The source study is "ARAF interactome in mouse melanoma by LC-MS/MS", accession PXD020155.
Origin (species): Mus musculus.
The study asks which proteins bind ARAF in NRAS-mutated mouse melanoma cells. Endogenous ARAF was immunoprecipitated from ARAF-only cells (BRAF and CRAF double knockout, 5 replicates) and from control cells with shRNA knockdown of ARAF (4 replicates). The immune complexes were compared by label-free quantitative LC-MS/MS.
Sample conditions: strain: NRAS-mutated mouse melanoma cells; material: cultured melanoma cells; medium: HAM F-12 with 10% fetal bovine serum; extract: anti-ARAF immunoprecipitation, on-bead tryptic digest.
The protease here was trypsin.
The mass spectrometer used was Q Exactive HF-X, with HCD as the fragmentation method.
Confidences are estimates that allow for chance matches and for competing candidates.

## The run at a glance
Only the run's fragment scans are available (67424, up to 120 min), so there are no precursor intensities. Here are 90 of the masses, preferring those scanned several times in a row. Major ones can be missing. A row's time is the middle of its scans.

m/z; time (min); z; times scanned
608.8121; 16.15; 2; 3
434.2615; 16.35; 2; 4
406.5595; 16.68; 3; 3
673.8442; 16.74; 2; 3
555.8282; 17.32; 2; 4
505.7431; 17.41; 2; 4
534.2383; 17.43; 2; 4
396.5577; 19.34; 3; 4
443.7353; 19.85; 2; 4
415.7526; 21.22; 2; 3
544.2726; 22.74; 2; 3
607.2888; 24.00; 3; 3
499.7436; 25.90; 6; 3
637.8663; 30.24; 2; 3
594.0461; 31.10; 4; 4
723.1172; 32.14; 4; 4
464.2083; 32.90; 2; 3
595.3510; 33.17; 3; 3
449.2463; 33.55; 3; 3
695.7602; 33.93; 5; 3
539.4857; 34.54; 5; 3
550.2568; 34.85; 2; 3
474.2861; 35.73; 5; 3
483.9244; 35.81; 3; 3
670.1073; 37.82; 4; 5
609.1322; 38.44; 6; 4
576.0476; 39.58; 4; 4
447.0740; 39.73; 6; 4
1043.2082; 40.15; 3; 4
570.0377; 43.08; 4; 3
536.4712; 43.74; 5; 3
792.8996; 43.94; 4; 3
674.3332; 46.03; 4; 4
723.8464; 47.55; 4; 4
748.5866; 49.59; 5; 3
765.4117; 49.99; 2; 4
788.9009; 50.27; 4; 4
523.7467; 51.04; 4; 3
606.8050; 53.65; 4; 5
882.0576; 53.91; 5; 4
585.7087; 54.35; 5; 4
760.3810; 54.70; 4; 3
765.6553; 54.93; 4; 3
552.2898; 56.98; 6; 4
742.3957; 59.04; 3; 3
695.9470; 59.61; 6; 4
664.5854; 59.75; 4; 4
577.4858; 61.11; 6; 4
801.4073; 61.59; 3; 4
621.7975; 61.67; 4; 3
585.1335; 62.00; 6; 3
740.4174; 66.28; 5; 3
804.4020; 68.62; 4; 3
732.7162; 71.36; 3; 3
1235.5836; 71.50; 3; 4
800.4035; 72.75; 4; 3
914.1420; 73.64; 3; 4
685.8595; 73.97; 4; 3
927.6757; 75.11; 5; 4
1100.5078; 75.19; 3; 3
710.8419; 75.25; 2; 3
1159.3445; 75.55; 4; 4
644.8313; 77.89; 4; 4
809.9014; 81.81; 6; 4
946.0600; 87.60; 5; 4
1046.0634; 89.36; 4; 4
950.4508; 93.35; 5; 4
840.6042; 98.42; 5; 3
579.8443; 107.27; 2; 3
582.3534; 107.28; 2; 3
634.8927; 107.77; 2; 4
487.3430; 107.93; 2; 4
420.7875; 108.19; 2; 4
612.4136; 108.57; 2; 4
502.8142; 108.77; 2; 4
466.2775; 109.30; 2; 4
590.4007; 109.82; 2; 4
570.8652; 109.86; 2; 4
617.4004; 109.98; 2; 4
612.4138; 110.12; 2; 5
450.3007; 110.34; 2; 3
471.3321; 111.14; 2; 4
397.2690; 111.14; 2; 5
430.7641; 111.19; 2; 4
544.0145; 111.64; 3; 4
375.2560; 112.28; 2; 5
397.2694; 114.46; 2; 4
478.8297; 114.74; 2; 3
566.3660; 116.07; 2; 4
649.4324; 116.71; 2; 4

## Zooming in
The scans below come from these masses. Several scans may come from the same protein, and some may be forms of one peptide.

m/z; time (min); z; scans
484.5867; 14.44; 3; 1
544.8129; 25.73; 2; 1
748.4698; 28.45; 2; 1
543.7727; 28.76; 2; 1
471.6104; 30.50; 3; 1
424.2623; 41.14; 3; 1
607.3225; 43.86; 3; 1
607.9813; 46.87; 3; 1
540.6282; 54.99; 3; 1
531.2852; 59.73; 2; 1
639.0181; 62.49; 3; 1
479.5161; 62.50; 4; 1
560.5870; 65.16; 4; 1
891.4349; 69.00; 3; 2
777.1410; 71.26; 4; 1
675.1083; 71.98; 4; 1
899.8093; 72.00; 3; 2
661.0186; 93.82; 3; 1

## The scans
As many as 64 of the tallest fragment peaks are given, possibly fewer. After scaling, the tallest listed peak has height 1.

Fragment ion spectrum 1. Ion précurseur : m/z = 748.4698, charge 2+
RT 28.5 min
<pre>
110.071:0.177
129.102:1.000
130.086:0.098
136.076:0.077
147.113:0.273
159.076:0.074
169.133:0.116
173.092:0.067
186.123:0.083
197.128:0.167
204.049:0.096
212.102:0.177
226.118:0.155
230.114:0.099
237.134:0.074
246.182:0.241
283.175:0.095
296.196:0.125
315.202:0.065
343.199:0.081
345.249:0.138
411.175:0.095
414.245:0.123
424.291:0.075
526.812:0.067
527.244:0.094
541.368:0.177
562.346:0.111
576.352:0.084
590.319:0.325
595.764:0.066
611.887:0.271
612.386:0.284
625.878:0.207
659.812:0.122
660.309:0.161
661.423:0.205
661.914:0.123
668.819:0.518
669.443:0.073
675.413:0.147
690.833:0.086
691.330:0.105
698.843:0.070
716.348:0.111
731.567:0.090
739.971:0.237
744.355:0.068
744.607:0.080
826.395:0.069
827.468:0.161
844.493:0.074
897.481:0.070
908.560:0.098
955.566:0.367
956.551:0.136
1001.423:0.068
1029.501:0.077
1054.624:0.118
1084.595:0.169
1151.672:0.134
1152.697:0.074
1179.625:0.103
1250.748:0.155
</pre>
Peaks accounted for:
mz,ion
129.102,y1-H2O
955.566,b9
612.386,b6
147.113,y1
246.182,y2
739.971,precursor-NH3++
625.878,b12++
212.102,b3-H2O
541.368,y5
827.468,b8
1250.748,b12
675.413,b13++
345.249,y3
1151.672,b11
296.196,int PVV
414.245,b8++
230.114,b3
130.086,y1-NH3
576.352,b11++
343.199,b4
424.291,int KPVV
159.076,b2
669.443,y12++
526.812,b10++
315.202,a4
Interpretation: ASAILRSQKPVVVK
How sure: almost certain, 99%

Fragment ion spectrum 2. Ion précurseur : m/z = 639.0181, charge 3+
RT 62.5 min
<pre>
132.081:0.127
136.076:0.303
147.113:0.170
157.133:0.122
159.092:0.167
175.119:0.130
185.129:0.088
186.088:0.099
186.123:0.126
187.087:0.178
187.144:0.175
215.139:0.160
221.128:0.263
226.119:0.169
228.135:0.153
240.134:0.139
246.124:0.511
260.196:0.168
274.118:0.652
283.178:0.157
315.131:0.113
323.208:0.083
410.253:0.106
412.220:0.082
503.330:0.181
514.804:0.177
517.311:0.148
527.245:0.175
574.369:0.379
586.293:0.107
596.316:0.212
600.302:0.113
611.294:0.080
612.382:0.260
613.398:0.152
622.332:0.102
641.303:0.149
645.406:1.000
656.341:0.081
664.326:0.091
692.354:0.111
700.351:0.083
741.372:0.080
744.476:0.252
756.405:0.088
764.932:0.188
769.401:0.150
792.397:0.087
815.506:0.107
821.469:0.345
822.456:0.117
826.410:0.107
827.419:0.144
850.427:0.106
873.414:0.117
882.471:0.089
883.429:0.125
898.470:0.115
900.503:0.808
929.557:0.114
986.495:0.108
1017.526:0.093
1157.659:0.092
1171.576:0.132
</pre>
Peaks accounted for:
mz,ion
645.406,y6
274.118,b2
246.124,a2
574.369,y5
821.469,y15++
744.476,y7
764.932,y14++
503.330,y4
147.113,y1
159.092,immonium W
228.135,int IN
1171.576,b10
873.414,b7
929.557,y9
986.495,b8
815.506,y8
586.293,b10++
186.088,int NA
1157.659,y11
756.405,y14-NH3++
323.208,y6++
741.372,b14-H2O++
Interpretation: SWINEKDINAVAASLRK
How sure: almost certain, 99%

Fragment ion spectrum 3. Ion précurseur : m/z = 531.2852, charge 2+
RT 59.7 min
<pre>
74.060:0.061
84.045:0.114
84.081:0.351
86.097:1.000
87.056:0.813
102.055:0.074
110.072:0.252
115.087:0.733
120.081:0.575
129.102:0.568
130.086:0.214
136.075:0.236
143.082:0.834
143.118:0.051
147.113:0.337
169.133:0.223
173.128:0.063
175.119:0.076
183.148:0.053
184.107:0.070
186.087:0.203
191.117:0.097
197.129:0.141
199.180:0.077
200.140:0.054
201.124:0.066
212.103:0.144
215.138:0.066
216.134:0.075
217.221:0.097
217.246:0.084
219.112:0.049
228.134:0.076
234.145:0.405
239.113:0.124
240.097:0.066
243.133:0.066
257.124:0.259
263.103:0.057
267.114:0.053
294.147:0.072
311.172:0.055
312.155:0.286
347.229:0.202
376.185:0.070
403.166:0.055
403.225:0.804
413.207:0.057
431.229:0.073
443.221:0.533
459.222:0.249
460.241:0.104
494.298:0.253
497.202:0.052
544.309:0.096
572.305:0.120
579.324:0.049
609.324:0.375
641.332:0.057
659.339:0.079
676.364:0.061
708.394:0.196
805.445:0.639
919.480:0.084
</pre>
Peaks accounted for:
mz,ion
86.097,immonium L/I
143.082,b2
87.056,immonium N
403.225,y7++
115.087,a2
805.445,y7
120.081,immonium F
129.102,y1-H2O
234.145,y2
609.324,y5
84.081,immonium K-NH3
147.113,y1
312.155,int PVD
257.124,b3
494.298,y4
459.222,int PVDF
169.133,int PV-CO
130.086,y1-NH3
186.087,int AN
347.229,y3
708.394,y6
212.103,int NP
197.129,int PV
239.113,b3-H2O
572.305,int PVDFL
919.480,y8
659.339,int PVDFLS
216.134,y2-H2O
184.107,int NP-CO
376.185,int DFL
240.097,b3-NH3
201.124,int LS
173.128,int LS-CO
263.103,int DF
311.172,int NPV
Interpretation: AANPVDFLSK
How sure: almost certain, 99%

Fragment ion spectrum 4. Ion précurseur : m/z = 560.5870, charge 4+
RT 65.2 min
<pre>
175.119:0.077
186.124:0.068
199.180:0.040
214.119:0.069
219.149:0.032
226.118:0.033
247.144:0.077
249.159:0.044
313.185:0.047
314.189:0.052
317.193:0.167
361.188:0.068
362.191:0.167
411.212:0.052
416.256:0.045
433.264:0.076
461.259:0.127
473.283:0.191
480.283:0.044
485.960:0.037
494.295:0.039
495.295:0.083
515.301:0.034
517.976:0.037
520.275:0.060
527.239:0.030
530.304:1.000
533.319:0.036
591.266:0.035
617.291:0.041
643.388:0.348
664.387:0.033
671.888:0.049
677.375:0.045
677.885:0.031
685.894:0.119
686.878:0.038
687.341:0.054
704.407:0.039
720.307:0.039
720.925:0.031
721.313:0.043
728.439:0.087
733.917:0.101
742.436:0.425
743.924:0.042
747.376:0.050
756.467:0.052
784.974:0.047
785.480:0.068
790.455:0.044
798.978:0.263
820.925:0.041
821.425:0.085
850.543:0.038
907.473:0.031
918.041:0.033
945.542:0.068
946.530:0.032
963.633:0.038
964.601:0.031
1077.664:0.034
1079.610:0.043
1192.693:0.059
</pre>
Peaks accounted for: none made
Interpretation: no reliable match

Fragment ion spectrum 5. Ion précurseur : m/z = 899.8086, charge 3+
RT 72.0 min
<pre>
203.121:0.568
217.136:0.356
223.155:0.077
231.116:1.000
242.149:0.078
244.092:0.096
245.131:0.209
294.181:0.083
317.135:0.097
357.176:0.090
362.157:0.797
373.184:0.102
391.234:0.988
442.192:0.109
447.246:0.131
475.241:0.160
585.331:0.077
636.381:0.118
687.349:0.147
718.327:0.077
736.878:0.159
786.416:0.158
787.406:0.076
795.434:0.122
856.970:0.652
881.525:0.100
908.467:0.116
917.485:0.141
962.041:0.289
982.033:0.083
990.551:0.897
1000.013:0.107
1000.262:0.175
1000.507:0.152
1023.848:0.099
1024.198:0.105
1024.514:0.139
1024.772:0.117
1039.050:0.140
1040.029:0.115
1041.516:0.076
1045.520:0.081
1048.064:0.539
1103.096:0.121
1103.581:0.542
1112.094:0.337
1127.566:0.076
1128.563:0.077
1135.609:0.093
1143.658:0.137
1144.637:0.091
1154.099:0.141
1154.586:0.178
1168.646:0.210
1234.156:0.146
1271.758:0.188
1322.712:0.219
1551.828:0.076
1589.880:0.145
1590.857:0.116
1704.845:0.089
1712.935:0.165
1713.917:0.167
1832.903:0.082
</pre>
Peaks accounted for:
mz,ion
231.116,b2
391.234,y3
990.551,y19++
362.157,b3
856.970,y16++
203.121,a2
1103.581,y21-NH3++
1048.064,y20++
217.136,int MI-CO
1112.094,y21++
962.041,y18++
1168.646,y22++
245.131,int MI
1271.758,y11
1712.935,y16
475.241,b4
1234.156,y23++
1154.099,b22++
1039.050,y20-H2O++
1143.658,y10
447.246,a4
1103.096,y21-H2O++
636.381,y11++
442.192,int PTGAD
244.092,int QD
357.176,int IQD
294.181,y2
982.033,y19-NH3++
242.149,int IQ
718.327,b6
Interpretation: MVMIQDGPLPTGADKPLRITGDPFK
How sure: highly likely, 90%

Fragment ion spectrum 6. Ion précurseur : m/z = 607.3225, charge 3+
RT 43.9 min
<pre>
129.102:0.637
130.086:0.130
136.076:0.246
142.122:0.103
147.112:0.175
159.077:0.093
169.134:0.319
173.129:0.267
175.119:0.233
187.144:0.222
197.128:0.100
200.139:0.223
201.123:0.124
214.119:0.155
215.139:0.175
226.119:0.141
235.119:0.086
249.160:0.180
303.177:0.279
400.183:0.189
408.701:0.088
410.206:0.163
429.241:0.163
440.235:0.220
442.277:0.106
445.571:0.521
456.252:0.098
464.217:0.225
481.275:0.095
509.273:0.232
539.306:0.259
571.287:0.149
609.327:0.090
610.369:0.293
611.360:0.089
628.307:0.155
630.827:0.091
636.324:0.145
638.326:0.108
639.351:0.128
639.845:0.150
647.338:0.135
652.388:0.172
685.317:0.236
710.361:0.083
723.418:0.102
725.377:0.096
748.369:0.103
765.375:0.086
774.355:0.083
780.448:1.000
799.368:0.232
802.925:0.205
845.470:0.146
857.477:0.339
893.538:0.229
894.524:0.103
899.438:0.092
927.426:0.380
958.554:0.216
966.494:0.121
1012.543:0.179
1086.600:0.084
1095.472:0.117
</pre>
Peaks accounted for:
mz,ion
780.448,y7
927.426,b9
303.177,y2
539.306,y4
685.317,b7
175.119,y1
799.368,b8
893.538,y8
464.217,b9++
440.235,y3
400.183,b8++
652.388,y5
628.307,b6
571.287,b5
723.418,y6
456.252,b4
899.438,a9
Interpretation: RALDDGGNQLGALVHQR
How sure: almost certain, 99%

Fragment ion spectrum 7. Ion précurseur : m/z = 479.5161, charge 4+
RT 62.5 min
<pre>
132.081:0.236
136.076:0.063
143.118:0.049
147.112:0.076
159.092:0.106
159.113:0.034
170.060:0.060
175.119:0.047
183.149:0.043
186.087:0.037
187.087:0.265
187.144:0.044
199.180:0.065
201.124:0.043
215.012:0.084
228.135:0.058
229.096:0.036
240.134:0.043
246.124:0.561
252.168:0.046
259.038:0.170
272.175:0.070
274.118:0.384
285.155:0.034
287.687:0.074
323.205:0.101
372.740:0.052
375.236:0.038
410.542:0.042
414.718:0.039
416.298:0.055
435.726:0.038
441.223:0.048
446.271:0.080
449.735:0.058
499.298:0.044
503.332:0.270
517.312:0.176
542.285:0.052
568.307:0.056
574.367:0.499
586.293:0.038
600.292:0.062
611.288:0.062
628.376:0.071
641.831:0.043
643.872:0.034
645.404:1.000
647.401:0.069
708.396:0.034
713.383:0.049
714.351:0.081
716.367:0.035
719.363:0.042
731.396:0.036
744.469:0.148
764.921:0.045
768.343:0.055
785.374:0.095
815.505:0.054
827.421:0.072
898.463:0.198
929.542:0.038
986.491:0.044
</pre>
Same neutral mass as scan 2, in a different charge state and at about the same time. Shared peaks include scan 2's y1, y4, y5, y6, y6++, y7, y8 and y14++.
Peaks accounted for:
mz,ion
645.404,y6
246.124,a2
574.367,y5
274.118,b2
503.332,y4
744.469,y7
159.092,immonium W
323.205,y6++
147.112,y1
287.687,y5++
628.376,y6-NH3
228.135,int IN
416.298,y3
815.505,y8
372.740,y7++
252.168,y4++
764.921,y14++
986.491,b8
201.124,int SL
586.293,b10++
186.087,int NA
285.155,int NAV
Interpretation: SWINEKDINAVAASLRK
How sure: almost certain, 99%

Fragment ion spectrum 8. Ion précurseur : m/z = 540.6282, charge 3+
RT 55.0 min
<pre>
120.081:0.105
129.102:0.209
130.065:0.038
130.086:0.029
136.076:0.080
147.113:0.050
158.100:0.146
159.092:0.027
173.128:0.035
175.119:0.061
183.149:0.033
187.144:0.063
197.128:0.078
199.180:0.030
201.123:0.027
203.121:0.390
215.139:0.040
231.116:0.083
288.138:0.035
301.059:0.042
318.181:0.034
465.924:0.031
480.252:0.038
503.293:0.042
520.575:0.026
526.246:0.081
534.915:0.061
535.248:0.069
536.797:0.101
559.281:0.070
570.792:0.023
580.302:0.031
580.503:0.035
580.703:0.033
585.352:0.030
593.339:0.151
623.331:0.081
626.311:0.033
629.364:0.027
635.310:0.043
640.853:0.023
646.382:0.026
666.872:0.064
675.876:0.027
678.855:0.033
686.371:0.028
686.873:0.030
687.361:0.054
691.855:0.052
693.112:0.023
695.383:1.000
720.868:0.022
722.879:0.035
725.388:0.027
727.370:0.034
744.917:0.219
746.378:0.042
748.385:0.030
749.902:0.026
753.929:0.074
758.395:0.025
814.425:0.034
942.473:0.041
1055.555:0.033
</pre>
Peaks accounted for:
mz,ion
695.383,y13++
203.121,a2
744.917,y14++
593.339,y11++
120.081,immonium F
536.797,y10++
231.116,b2
666.872,y12++
175.119,y1
746.378,y7
503.293,y4
942.473,y9-NH3
480.252,y9++
288.138,b3
173.128,int IS-CO
318.181,int GFI
1055.555,y10-NH3
686.873,y13-NH3++
686.371,y13-H2O++
201.123,int IS
Interpretation: MVGFIIGRGGEQISR
How sure: almost certain, 99%

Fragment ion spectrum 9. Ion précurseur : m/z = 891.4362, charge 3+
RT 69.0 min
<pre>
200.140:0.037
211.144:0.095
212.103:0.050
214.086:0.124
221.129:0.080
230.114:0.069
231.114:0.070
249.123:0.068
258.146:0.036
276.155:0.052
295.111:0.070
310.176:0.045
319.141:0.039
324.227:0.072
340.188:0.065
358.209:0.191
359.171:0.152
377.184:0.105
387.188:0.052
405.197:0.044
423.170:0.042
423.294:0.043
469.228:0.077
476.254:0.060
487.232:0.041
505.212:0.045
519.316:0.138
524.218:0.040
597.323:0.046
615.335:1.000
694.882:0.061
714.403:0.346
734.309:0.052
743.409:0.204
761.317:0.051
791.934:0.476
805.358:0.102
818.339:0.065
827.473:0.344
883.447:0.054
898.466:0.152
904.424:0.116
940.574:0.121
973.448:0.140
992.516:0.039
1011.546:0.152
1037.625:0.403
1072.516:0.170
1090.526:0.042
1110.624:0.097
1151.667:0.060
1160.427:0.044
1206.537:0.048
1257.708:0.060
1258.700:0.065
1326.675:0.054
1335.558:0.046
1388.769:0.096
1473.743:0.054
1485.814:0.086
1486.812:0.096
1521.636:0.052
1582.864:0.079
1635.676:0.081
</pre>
Peaks accounted for:
mz,ion
615.335,y5
1037.625,y9
714.403,y6
359.171,b3-H2O
519.316,y9++
940.574,y8
377.184,b3
211.144,int PL
1635.676,b14
221.129,a2
469.228,int PLEE
324.227,int PLL
231.114,b2-H2O
230.114,int TQ
249.123,b2
340.188,int PLE
818.339,b14++
476.254,b4
1151.667,y10
276.155,y2
387.188,y3-H2O
1521.636,b13
761.317,b13++
212.103,int NP
1206.537,b10
597.323,y5-H2O
1335.558,b11
405.197,y3
423.294,int PLLV
1090.526,y19-NH3++
258.146,y2-H2O
Interpretation: FTQVDDNKEEEGENPLLVPLEEK
How sure: almost certain, 99%

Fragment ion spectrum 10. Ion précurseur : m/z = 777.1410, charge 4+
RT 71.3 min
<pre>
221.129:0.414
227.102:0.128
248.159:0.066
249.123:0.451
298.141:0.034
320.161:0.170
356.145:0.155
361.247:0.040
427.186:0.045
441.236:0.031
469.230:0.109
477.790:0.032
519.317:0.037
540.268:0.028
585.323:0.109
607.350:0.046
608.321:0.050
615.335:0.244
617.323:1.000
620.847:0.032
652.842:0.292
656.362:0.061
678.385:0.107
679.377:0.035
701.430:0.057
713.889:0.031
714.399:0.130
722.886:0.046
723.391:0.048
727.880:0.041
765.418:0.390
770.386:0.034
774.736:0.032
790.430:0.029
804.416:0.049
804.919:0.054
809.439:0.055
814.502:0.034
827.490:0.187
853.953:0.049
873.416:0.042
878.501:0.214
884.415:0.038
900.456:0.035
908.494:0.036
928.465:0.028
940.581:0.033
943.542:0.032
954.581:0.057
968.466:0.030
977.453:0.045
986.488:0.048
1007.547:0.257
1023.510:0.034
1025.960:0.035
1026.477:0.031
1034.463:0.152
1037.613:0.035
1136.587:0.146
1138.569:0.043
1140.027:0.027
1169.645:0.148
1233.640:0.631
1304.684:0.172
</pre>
Peaks accounted for:
mz,ion
615.335,y5
827.490,y7
1034.463,b17++
714.399,y6
809.439,b6
977.453,b16++
1138.569,b9
884.415,b14++
519.317,y9++
908.494,b7
1025.960,b17-NH3++
1037.613,y9
1023.510,b8
940.581,y8
Interpretation: YLRFTQVDDNKEEEGENPLLVPLEEK as its M+1 isotope
How sure: highly likely, 90%

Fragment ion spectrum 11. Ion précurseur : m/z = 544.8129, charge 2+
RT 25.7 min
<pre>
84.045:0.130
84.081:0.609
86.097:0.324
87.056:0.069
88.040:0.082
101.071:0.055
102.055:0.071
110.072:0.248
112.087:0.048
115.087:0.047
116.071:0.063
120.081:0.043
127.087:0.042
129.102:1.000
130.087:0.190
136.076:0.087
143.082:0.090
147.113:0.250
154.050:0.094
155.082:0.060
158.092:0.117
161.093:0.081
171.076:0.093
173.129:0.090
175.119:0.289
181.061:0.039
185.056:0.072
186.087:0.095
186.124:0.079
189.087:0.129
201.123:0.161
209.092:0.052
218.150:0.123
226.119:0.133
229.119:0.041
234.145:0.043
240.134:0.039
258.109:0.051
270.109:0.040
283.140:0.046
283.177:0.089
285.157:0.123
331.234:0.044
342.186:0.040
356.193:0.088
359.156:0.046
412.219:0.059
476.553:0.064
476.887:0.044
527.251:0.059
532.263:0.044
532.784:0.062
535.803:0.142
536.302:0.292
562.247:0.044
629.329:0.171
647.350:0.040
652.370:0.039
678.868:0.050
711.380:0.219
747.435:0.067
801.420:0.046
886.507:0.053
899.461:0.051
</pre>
Peaks accounted for:
mz,ion
86.097,immonium L/I
536.302,precursor-NH3++
175.119,y1
535.803,precursor-H2O++
158.092,a2
186.087,b2
87.056,a1
747.435,y7
886.507,y8-NH3
112.087,immonium R-NH3
801.420,b8
342.186,b3
Interpretation: NARATLSSIR
How sure: highly likely, 90%

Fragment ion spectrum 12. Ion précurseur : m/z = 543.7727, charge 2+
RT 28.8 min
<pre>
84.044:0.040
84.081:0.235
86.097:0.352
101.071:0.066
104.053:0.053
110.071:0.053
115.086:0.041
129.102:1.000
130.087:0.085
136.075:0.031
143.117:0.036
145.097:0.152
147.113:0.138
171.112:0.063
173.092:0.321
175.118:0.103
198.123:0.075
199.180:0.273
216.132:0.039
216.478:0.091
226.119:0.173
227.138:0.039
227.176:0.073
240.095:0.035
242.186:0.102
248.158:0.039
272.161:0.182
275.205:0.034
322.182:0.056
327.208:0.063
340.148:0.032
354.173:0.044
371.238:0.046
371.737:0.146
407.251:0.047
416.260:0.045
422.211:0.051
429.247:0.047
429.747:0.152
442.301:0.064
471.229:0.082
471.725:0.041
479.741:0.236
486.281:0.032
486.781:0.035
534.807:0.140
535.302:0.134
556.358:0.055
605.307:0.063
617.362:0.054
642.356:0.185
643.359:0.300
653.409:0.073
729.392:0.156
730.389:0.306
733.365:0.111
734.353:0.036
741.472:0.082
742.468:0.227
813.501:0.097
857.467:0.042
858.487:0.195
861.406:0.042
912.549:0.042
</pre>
Peaks accounted for:
mz,ion
479.741,y8++
226.119,b3
733.365,y6
175.118,y1
471.229,y8-NH3++
198.123,a3
101.071,a2
605.307,y5
104.053,immonium M
422.211,y7-H2O++
354.173,b4
84.044,immonium E-H2O
Interpretation: GAPQQMEVAR
How sure: highly likely, 90%

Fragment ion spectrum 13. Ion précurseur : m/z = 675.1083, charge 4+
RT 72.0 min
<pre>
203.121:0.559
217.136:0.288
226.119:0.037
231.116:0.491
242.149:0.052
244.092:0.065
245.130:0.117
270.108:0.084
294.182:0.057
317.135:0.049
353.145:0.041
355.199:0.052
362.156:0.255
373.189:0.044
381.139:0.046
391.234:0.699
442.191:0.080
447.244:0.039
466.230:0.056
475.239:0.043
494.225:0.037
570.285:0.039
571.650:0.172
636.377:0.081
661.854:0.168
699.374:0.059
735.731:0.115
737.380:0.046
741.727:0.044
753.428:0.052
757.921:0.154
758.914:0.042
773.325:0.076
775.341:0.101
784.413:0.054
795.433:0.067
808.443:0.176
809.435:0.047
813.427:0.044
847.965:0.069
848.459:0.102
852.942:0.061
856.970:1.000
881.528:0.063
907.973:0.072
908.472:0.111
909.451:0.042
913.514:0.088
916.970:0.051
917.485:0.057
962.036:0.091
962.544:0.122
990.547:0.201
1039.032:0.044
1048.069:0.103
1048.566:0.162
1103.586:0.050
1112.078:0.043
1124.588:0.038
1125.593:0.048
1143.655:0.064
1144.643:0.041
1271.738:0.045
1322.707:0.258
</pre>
The same neutral mass as scan 5, at another charge and at about the same time. Recurring here: scan 5's y10, y11, y11++, y16++, y18++, y19++, y20++ and y21++.
Peaks accounted for:
mz,ion
856.970,y16++
391.234,y3
203.121,a2
231.116,b2
217.136,int MI-CO
362.156,b3
990.547,y19++
808.443,y15++
571.650,y16+++
1048.566,y20++ iso1
757.921,y14++
962.544,y18++ iso1
245.130,int MI
1048.069,y20++
848.459,y16-NH3++
775.341,b7
962.036,y18++
913.514,y17++
270.108,int DGP
636.377,y11++
442.191,int PTGAD
847.965,y16-H2O++
244.092,int QD
1143.655,y10
294.182,y2
242.149,int IQ
1103.586,y21-NH3++
1271.738,y11
373.189,int MIQ
741.727,y21+++
1112.078,y21++
475.239,b4
447.244,a4
570.285,int PTGADK
Interpretation: MVMIQDGPLPTGADKPLRITGDPFK
How sure: almost certain, 99%

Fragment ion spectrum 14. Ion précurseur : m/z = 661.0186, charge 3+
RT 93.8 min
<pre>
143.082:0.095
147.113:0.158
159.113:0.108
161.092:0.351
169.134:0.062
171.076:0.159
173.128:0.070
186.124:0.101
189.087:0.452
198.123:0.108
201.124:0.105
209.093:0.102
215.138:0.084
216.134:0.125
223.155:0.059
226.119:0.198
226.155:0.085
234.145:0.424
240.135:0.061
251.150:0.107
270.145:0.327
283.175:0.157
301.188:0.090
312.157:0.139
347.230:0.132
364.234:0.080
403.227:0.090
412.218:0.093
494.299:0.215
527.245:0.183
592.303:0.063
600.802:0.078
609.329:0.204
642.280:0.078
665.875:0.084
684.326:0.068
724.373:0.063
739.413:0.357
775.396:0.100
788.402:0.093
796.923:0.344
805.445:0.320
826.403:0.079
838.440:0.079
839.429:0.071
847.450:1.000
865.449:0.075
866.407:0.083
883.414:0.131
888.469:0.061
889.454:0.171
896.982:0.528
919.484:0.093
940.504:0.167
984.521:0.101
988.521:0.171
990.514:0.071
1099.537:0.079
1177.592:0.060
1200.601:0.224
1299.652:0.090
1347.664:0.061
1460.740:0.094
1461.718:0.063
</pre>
Against scan 3, this peptide measures about 919.48 Da heavier. Recurring here: that scan's y1, y2, y3, y4, y5, y7, y7++ and y8.
Peaks accounted for:
mz,ion
847.450,y15++
896.982,y16++
189.087,b2
234.145,y2
739.413,y13++
161.092,a2
796.923,y14++
270.145,b3-H2O
805.445,y7
494.299,y4
609.329,y5
940.504,y17++
171.076,b2-H2O
147.113,y1
312.157,int PVD
347.230,y3
216.134,y2-H2O
201.124,int VT
143.082,int AA
919.484,y8
403.227,y7++
665.875,y12++
838.440,y15-H2O++
865.449,b16-H2O++
990.514,y9
173.128,int VT-CO
592.303,y5-NH3
888.469,y16-NH3++
Interpretation: TSVTDFLRAANPVDFLSK
How sure: almost certain, 99%

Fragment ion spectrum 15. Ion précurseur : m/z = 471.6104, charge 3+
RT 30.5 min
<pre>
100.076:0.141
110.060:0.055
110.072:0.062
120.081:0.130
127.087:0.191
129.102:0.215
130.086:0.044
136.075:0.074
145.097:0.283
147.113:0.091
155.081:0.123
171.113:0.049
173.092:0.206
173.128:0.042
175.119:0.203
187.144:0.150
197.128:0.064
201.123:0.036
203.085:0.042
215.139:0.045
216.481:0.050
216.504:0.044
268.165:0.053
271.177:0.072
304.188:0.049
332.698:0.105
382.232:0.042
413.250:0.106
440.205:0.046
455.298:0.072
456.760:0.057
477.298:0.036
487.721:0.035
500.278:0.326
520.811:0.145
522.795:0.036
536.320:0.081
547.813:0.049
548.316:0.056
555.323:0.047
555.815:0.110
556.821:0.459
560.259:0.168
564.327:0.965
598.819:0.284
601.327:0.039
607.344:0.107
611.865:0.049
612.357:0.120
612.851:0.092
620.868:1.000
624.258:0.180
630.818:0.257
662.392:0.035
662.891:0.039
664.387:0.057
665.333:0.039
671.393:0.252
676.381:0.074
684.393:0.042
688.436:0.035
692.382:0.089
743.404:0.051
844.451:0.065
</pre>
Peaks accounted for:
mz,ion
620.868,y10++
564.327,y9++
145.097,a2
671.393,y11++
129.102,y1-H2O
173.092,b2
187.144,int TL-CO
520.811,y8++
155.081,b2-H2O
612.357,y10-NH3++
147.113,y1
197.128,int TL-H2O
110.072,immonium H
268.165,b3-H2O
611.865,y10-H2O++
215.139,int TL
130.086,y1-NH3
173.128,int LS-CO
684.393,y5
662.891,y11-H2O++ iso1
201.123,int LS
477.298,y7++
662.392,y11-H2O++
Interpretation: ATLSSIRHMIRK
How sure: almost certain, 99%

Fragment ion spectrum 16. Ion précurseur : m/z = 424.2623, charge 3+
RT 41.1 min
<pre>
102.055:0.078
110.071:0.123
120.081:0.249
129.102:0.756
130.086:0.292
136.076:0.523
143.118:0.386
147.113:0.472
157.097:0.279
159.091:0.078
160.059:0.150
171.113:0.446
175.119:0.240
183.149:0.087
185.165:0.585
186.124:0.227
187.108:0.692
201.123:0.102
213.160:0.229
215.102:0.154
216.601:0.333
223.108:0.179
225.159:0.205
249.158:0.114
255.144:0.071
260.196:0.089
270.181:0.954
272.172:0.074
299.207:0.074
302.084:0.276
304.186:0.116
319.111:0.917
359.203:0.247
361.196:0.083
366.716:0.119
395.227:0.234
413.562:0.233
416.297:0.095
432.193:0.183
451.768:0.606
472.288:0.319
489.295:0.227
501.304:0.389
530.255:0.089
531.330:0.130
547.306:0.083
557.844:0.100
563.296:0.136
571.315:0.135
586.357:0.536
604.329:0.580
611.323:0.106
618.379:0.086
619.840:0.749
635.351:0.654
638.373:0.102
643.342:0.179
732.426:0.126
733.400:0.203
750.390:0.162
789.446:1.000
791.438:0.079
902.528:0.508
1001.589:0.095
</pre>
Peaks accounted for:
mz,ion
789.446,y8
270.181,b3
129.102,a2
451.768,y9++
604.329,y6
586.357,y12++
902.528,y9
147.113,y1
501.304,y10++
130.086,y1-NH3
157.097,b2
395.227,y8++
732.426,y7
366.716,y7++
557.844,y11++
1001.589,y10
260.196,y2
547.306,y5
102.055,immonium E
299.207,int IGK
Interpretation: VGLVIGKGGETIK
How sure: almost certain, 99%

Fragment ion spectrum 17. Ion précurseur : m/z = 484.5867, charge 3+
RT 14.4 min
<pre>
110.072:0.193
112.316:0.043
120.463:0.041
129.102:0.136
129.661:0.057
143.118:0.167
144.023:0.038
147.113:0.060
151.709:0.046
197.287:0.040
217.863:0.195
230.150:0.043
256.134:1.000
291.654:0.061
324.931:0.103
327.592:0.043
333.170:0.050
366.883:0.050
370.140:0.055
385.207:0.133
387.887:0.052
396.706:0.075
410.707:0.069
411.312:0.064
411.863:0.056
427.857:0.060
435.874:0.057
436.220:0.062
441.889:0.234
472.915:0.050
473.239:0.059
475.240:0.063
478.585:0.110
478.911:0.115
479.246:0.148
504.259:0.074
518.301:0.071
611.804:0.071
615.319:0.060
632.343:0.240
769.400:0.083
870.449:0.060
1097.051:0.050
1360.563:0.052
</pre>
Peaks accounted for:
mz,ion
632.343,y5
110.072,immonium H
479.246,precursor-NH3+++ iso1
129.102,y1-H2O
385.207,y6++
478.911,precursor-NH3+++
478.585,precursor-H2O+++
769.400,y6
518.301,y4
611.804,y10++
410.707,b7++
291.654,b5++
870.449,y7
615.319,y5-NH3
147.113,y1
333.170,b6-H2O++
230.150,b2
Interpretation: SK(me)NHTTHNQSRK
How sure: highly likely, 85%

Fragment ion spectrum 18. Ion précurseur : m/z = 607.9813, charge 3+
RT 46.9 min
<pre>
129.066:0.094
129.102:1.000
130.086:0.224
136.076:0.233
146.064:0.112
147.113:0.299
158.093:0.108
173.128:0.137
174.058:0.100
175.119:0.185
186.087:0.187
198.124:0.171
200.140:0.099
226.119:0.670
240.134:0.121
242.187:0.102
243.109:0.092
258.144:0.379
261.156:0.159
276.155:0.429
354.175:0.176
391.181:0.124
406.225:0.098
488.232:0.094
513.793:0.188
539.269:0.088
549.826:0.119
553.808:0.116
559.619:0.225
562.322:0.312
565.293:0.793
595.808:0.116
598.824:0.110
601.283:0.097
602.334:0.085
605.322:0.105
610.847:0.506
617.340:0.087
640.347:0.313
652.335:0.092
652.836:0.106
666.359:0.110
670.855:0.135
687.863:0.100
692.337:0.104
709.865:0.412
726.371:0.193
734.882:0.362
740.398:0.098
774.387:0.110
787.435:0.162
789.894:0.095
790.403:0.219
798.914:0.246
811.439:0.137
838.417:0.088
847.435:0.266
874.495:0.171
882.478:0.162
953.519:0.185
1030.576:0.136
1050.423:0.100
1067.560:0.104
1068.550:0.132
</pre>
Relative to scan 12, this peptide measures about 735.39 Da heavier. Shared peaks include that scan's b3 and b4. Moved by the same mass, divided by the ion's charge: that scan's y8++ to 847.435 (y14++ here).
Peaks accounted for:
mz,ion
129.102,y1-H2O
565.293,y14+++
226.119,b3
276.155,y2
258.144,y2-H2O
734.882,y12++
147.113,y1
847.435,y14++
798.914,y13++
130.086,y1-NH3
790.403,y13-NH3++
726.371,y12-NH3++
354.175,b4
198.124,a3
670.855,y11++
391.181,y3
605.322,y10++
789.894,y13-H2O++
129.066,b2
838.417,b15++
617.340,y5
Interpretation: GAPQQMEVARHLIDEK
How sure: almost certain, 99%

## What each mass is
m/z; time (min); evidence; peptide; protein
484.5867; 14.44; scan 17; SK(me)NHTTHNQSRK; Rpl29
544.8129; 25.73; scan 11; NARATLSSIR; Rpl28
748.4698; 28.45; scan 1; ASAILRSQKPVVVK; Rpl28
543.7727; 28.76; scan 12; GAPQQMEVAR; Fubp3
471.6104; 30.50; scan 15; ATLSSIRHMIRK; Rpl28
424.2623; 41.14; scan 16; VGLVIGKGGETIK; Fubp3
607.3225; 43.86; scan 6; RALDDGGNQLGALVHQR; a variant or close relative of Fubp3
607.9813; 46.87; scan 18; GAPQQMEVARHLIDEK; Fubp3
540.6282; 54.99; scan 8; MVGFIIGRGGEQISR; Fubp3
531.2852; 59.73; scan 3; AANPVDFLSK; Ftsj3
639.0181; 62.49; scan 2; SWINEKDINAVAASLRK; Bzw1
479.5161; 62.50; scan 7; SWINEKDINAVAASLRK; Bzw1
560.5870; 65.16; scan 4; unknown; -
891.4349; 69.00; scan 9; FTQVDDNKEEEGENPLLVPLEEK; Ftsj3
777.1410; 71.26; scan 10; YLRFTQVDDNKEEEGENPLLVPLEEK as its M+1 isotope; Ftsj3
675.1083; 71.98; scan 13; MVMIQDGPLPTGADKPLRITGDPFK; Fubp3
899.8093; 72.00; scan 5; MVMIQDGPLPTGADKPLRITGDPFK; Fubp3
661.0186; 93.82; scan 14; TSVTDFLRAANPVDFLSK; Ftsj3

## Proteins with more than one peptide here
- Scans 1, 11 and 15: 3 peptides of Large ribosomal subunit protein eL28 (Rpl28, P41105). These scans cover residues 85-99 and 114-127 of its 137 residues.
- Scans 3, 9, 10 and 14: 4 peptides of pre-rRNA 2'-O-ribose RNA methyltransferase FTSJ3 (Ftsj3, Q9DBE9). These scans cover residues 252-269 and 489-514 of its 838 residues.
- Scans 5, 6, 8, 12, 13, 16 and 18: 6 peptides of Far upstream element (FUSE) binding protein 3 (Fubp3, Q3TIX6) or of its close relatives.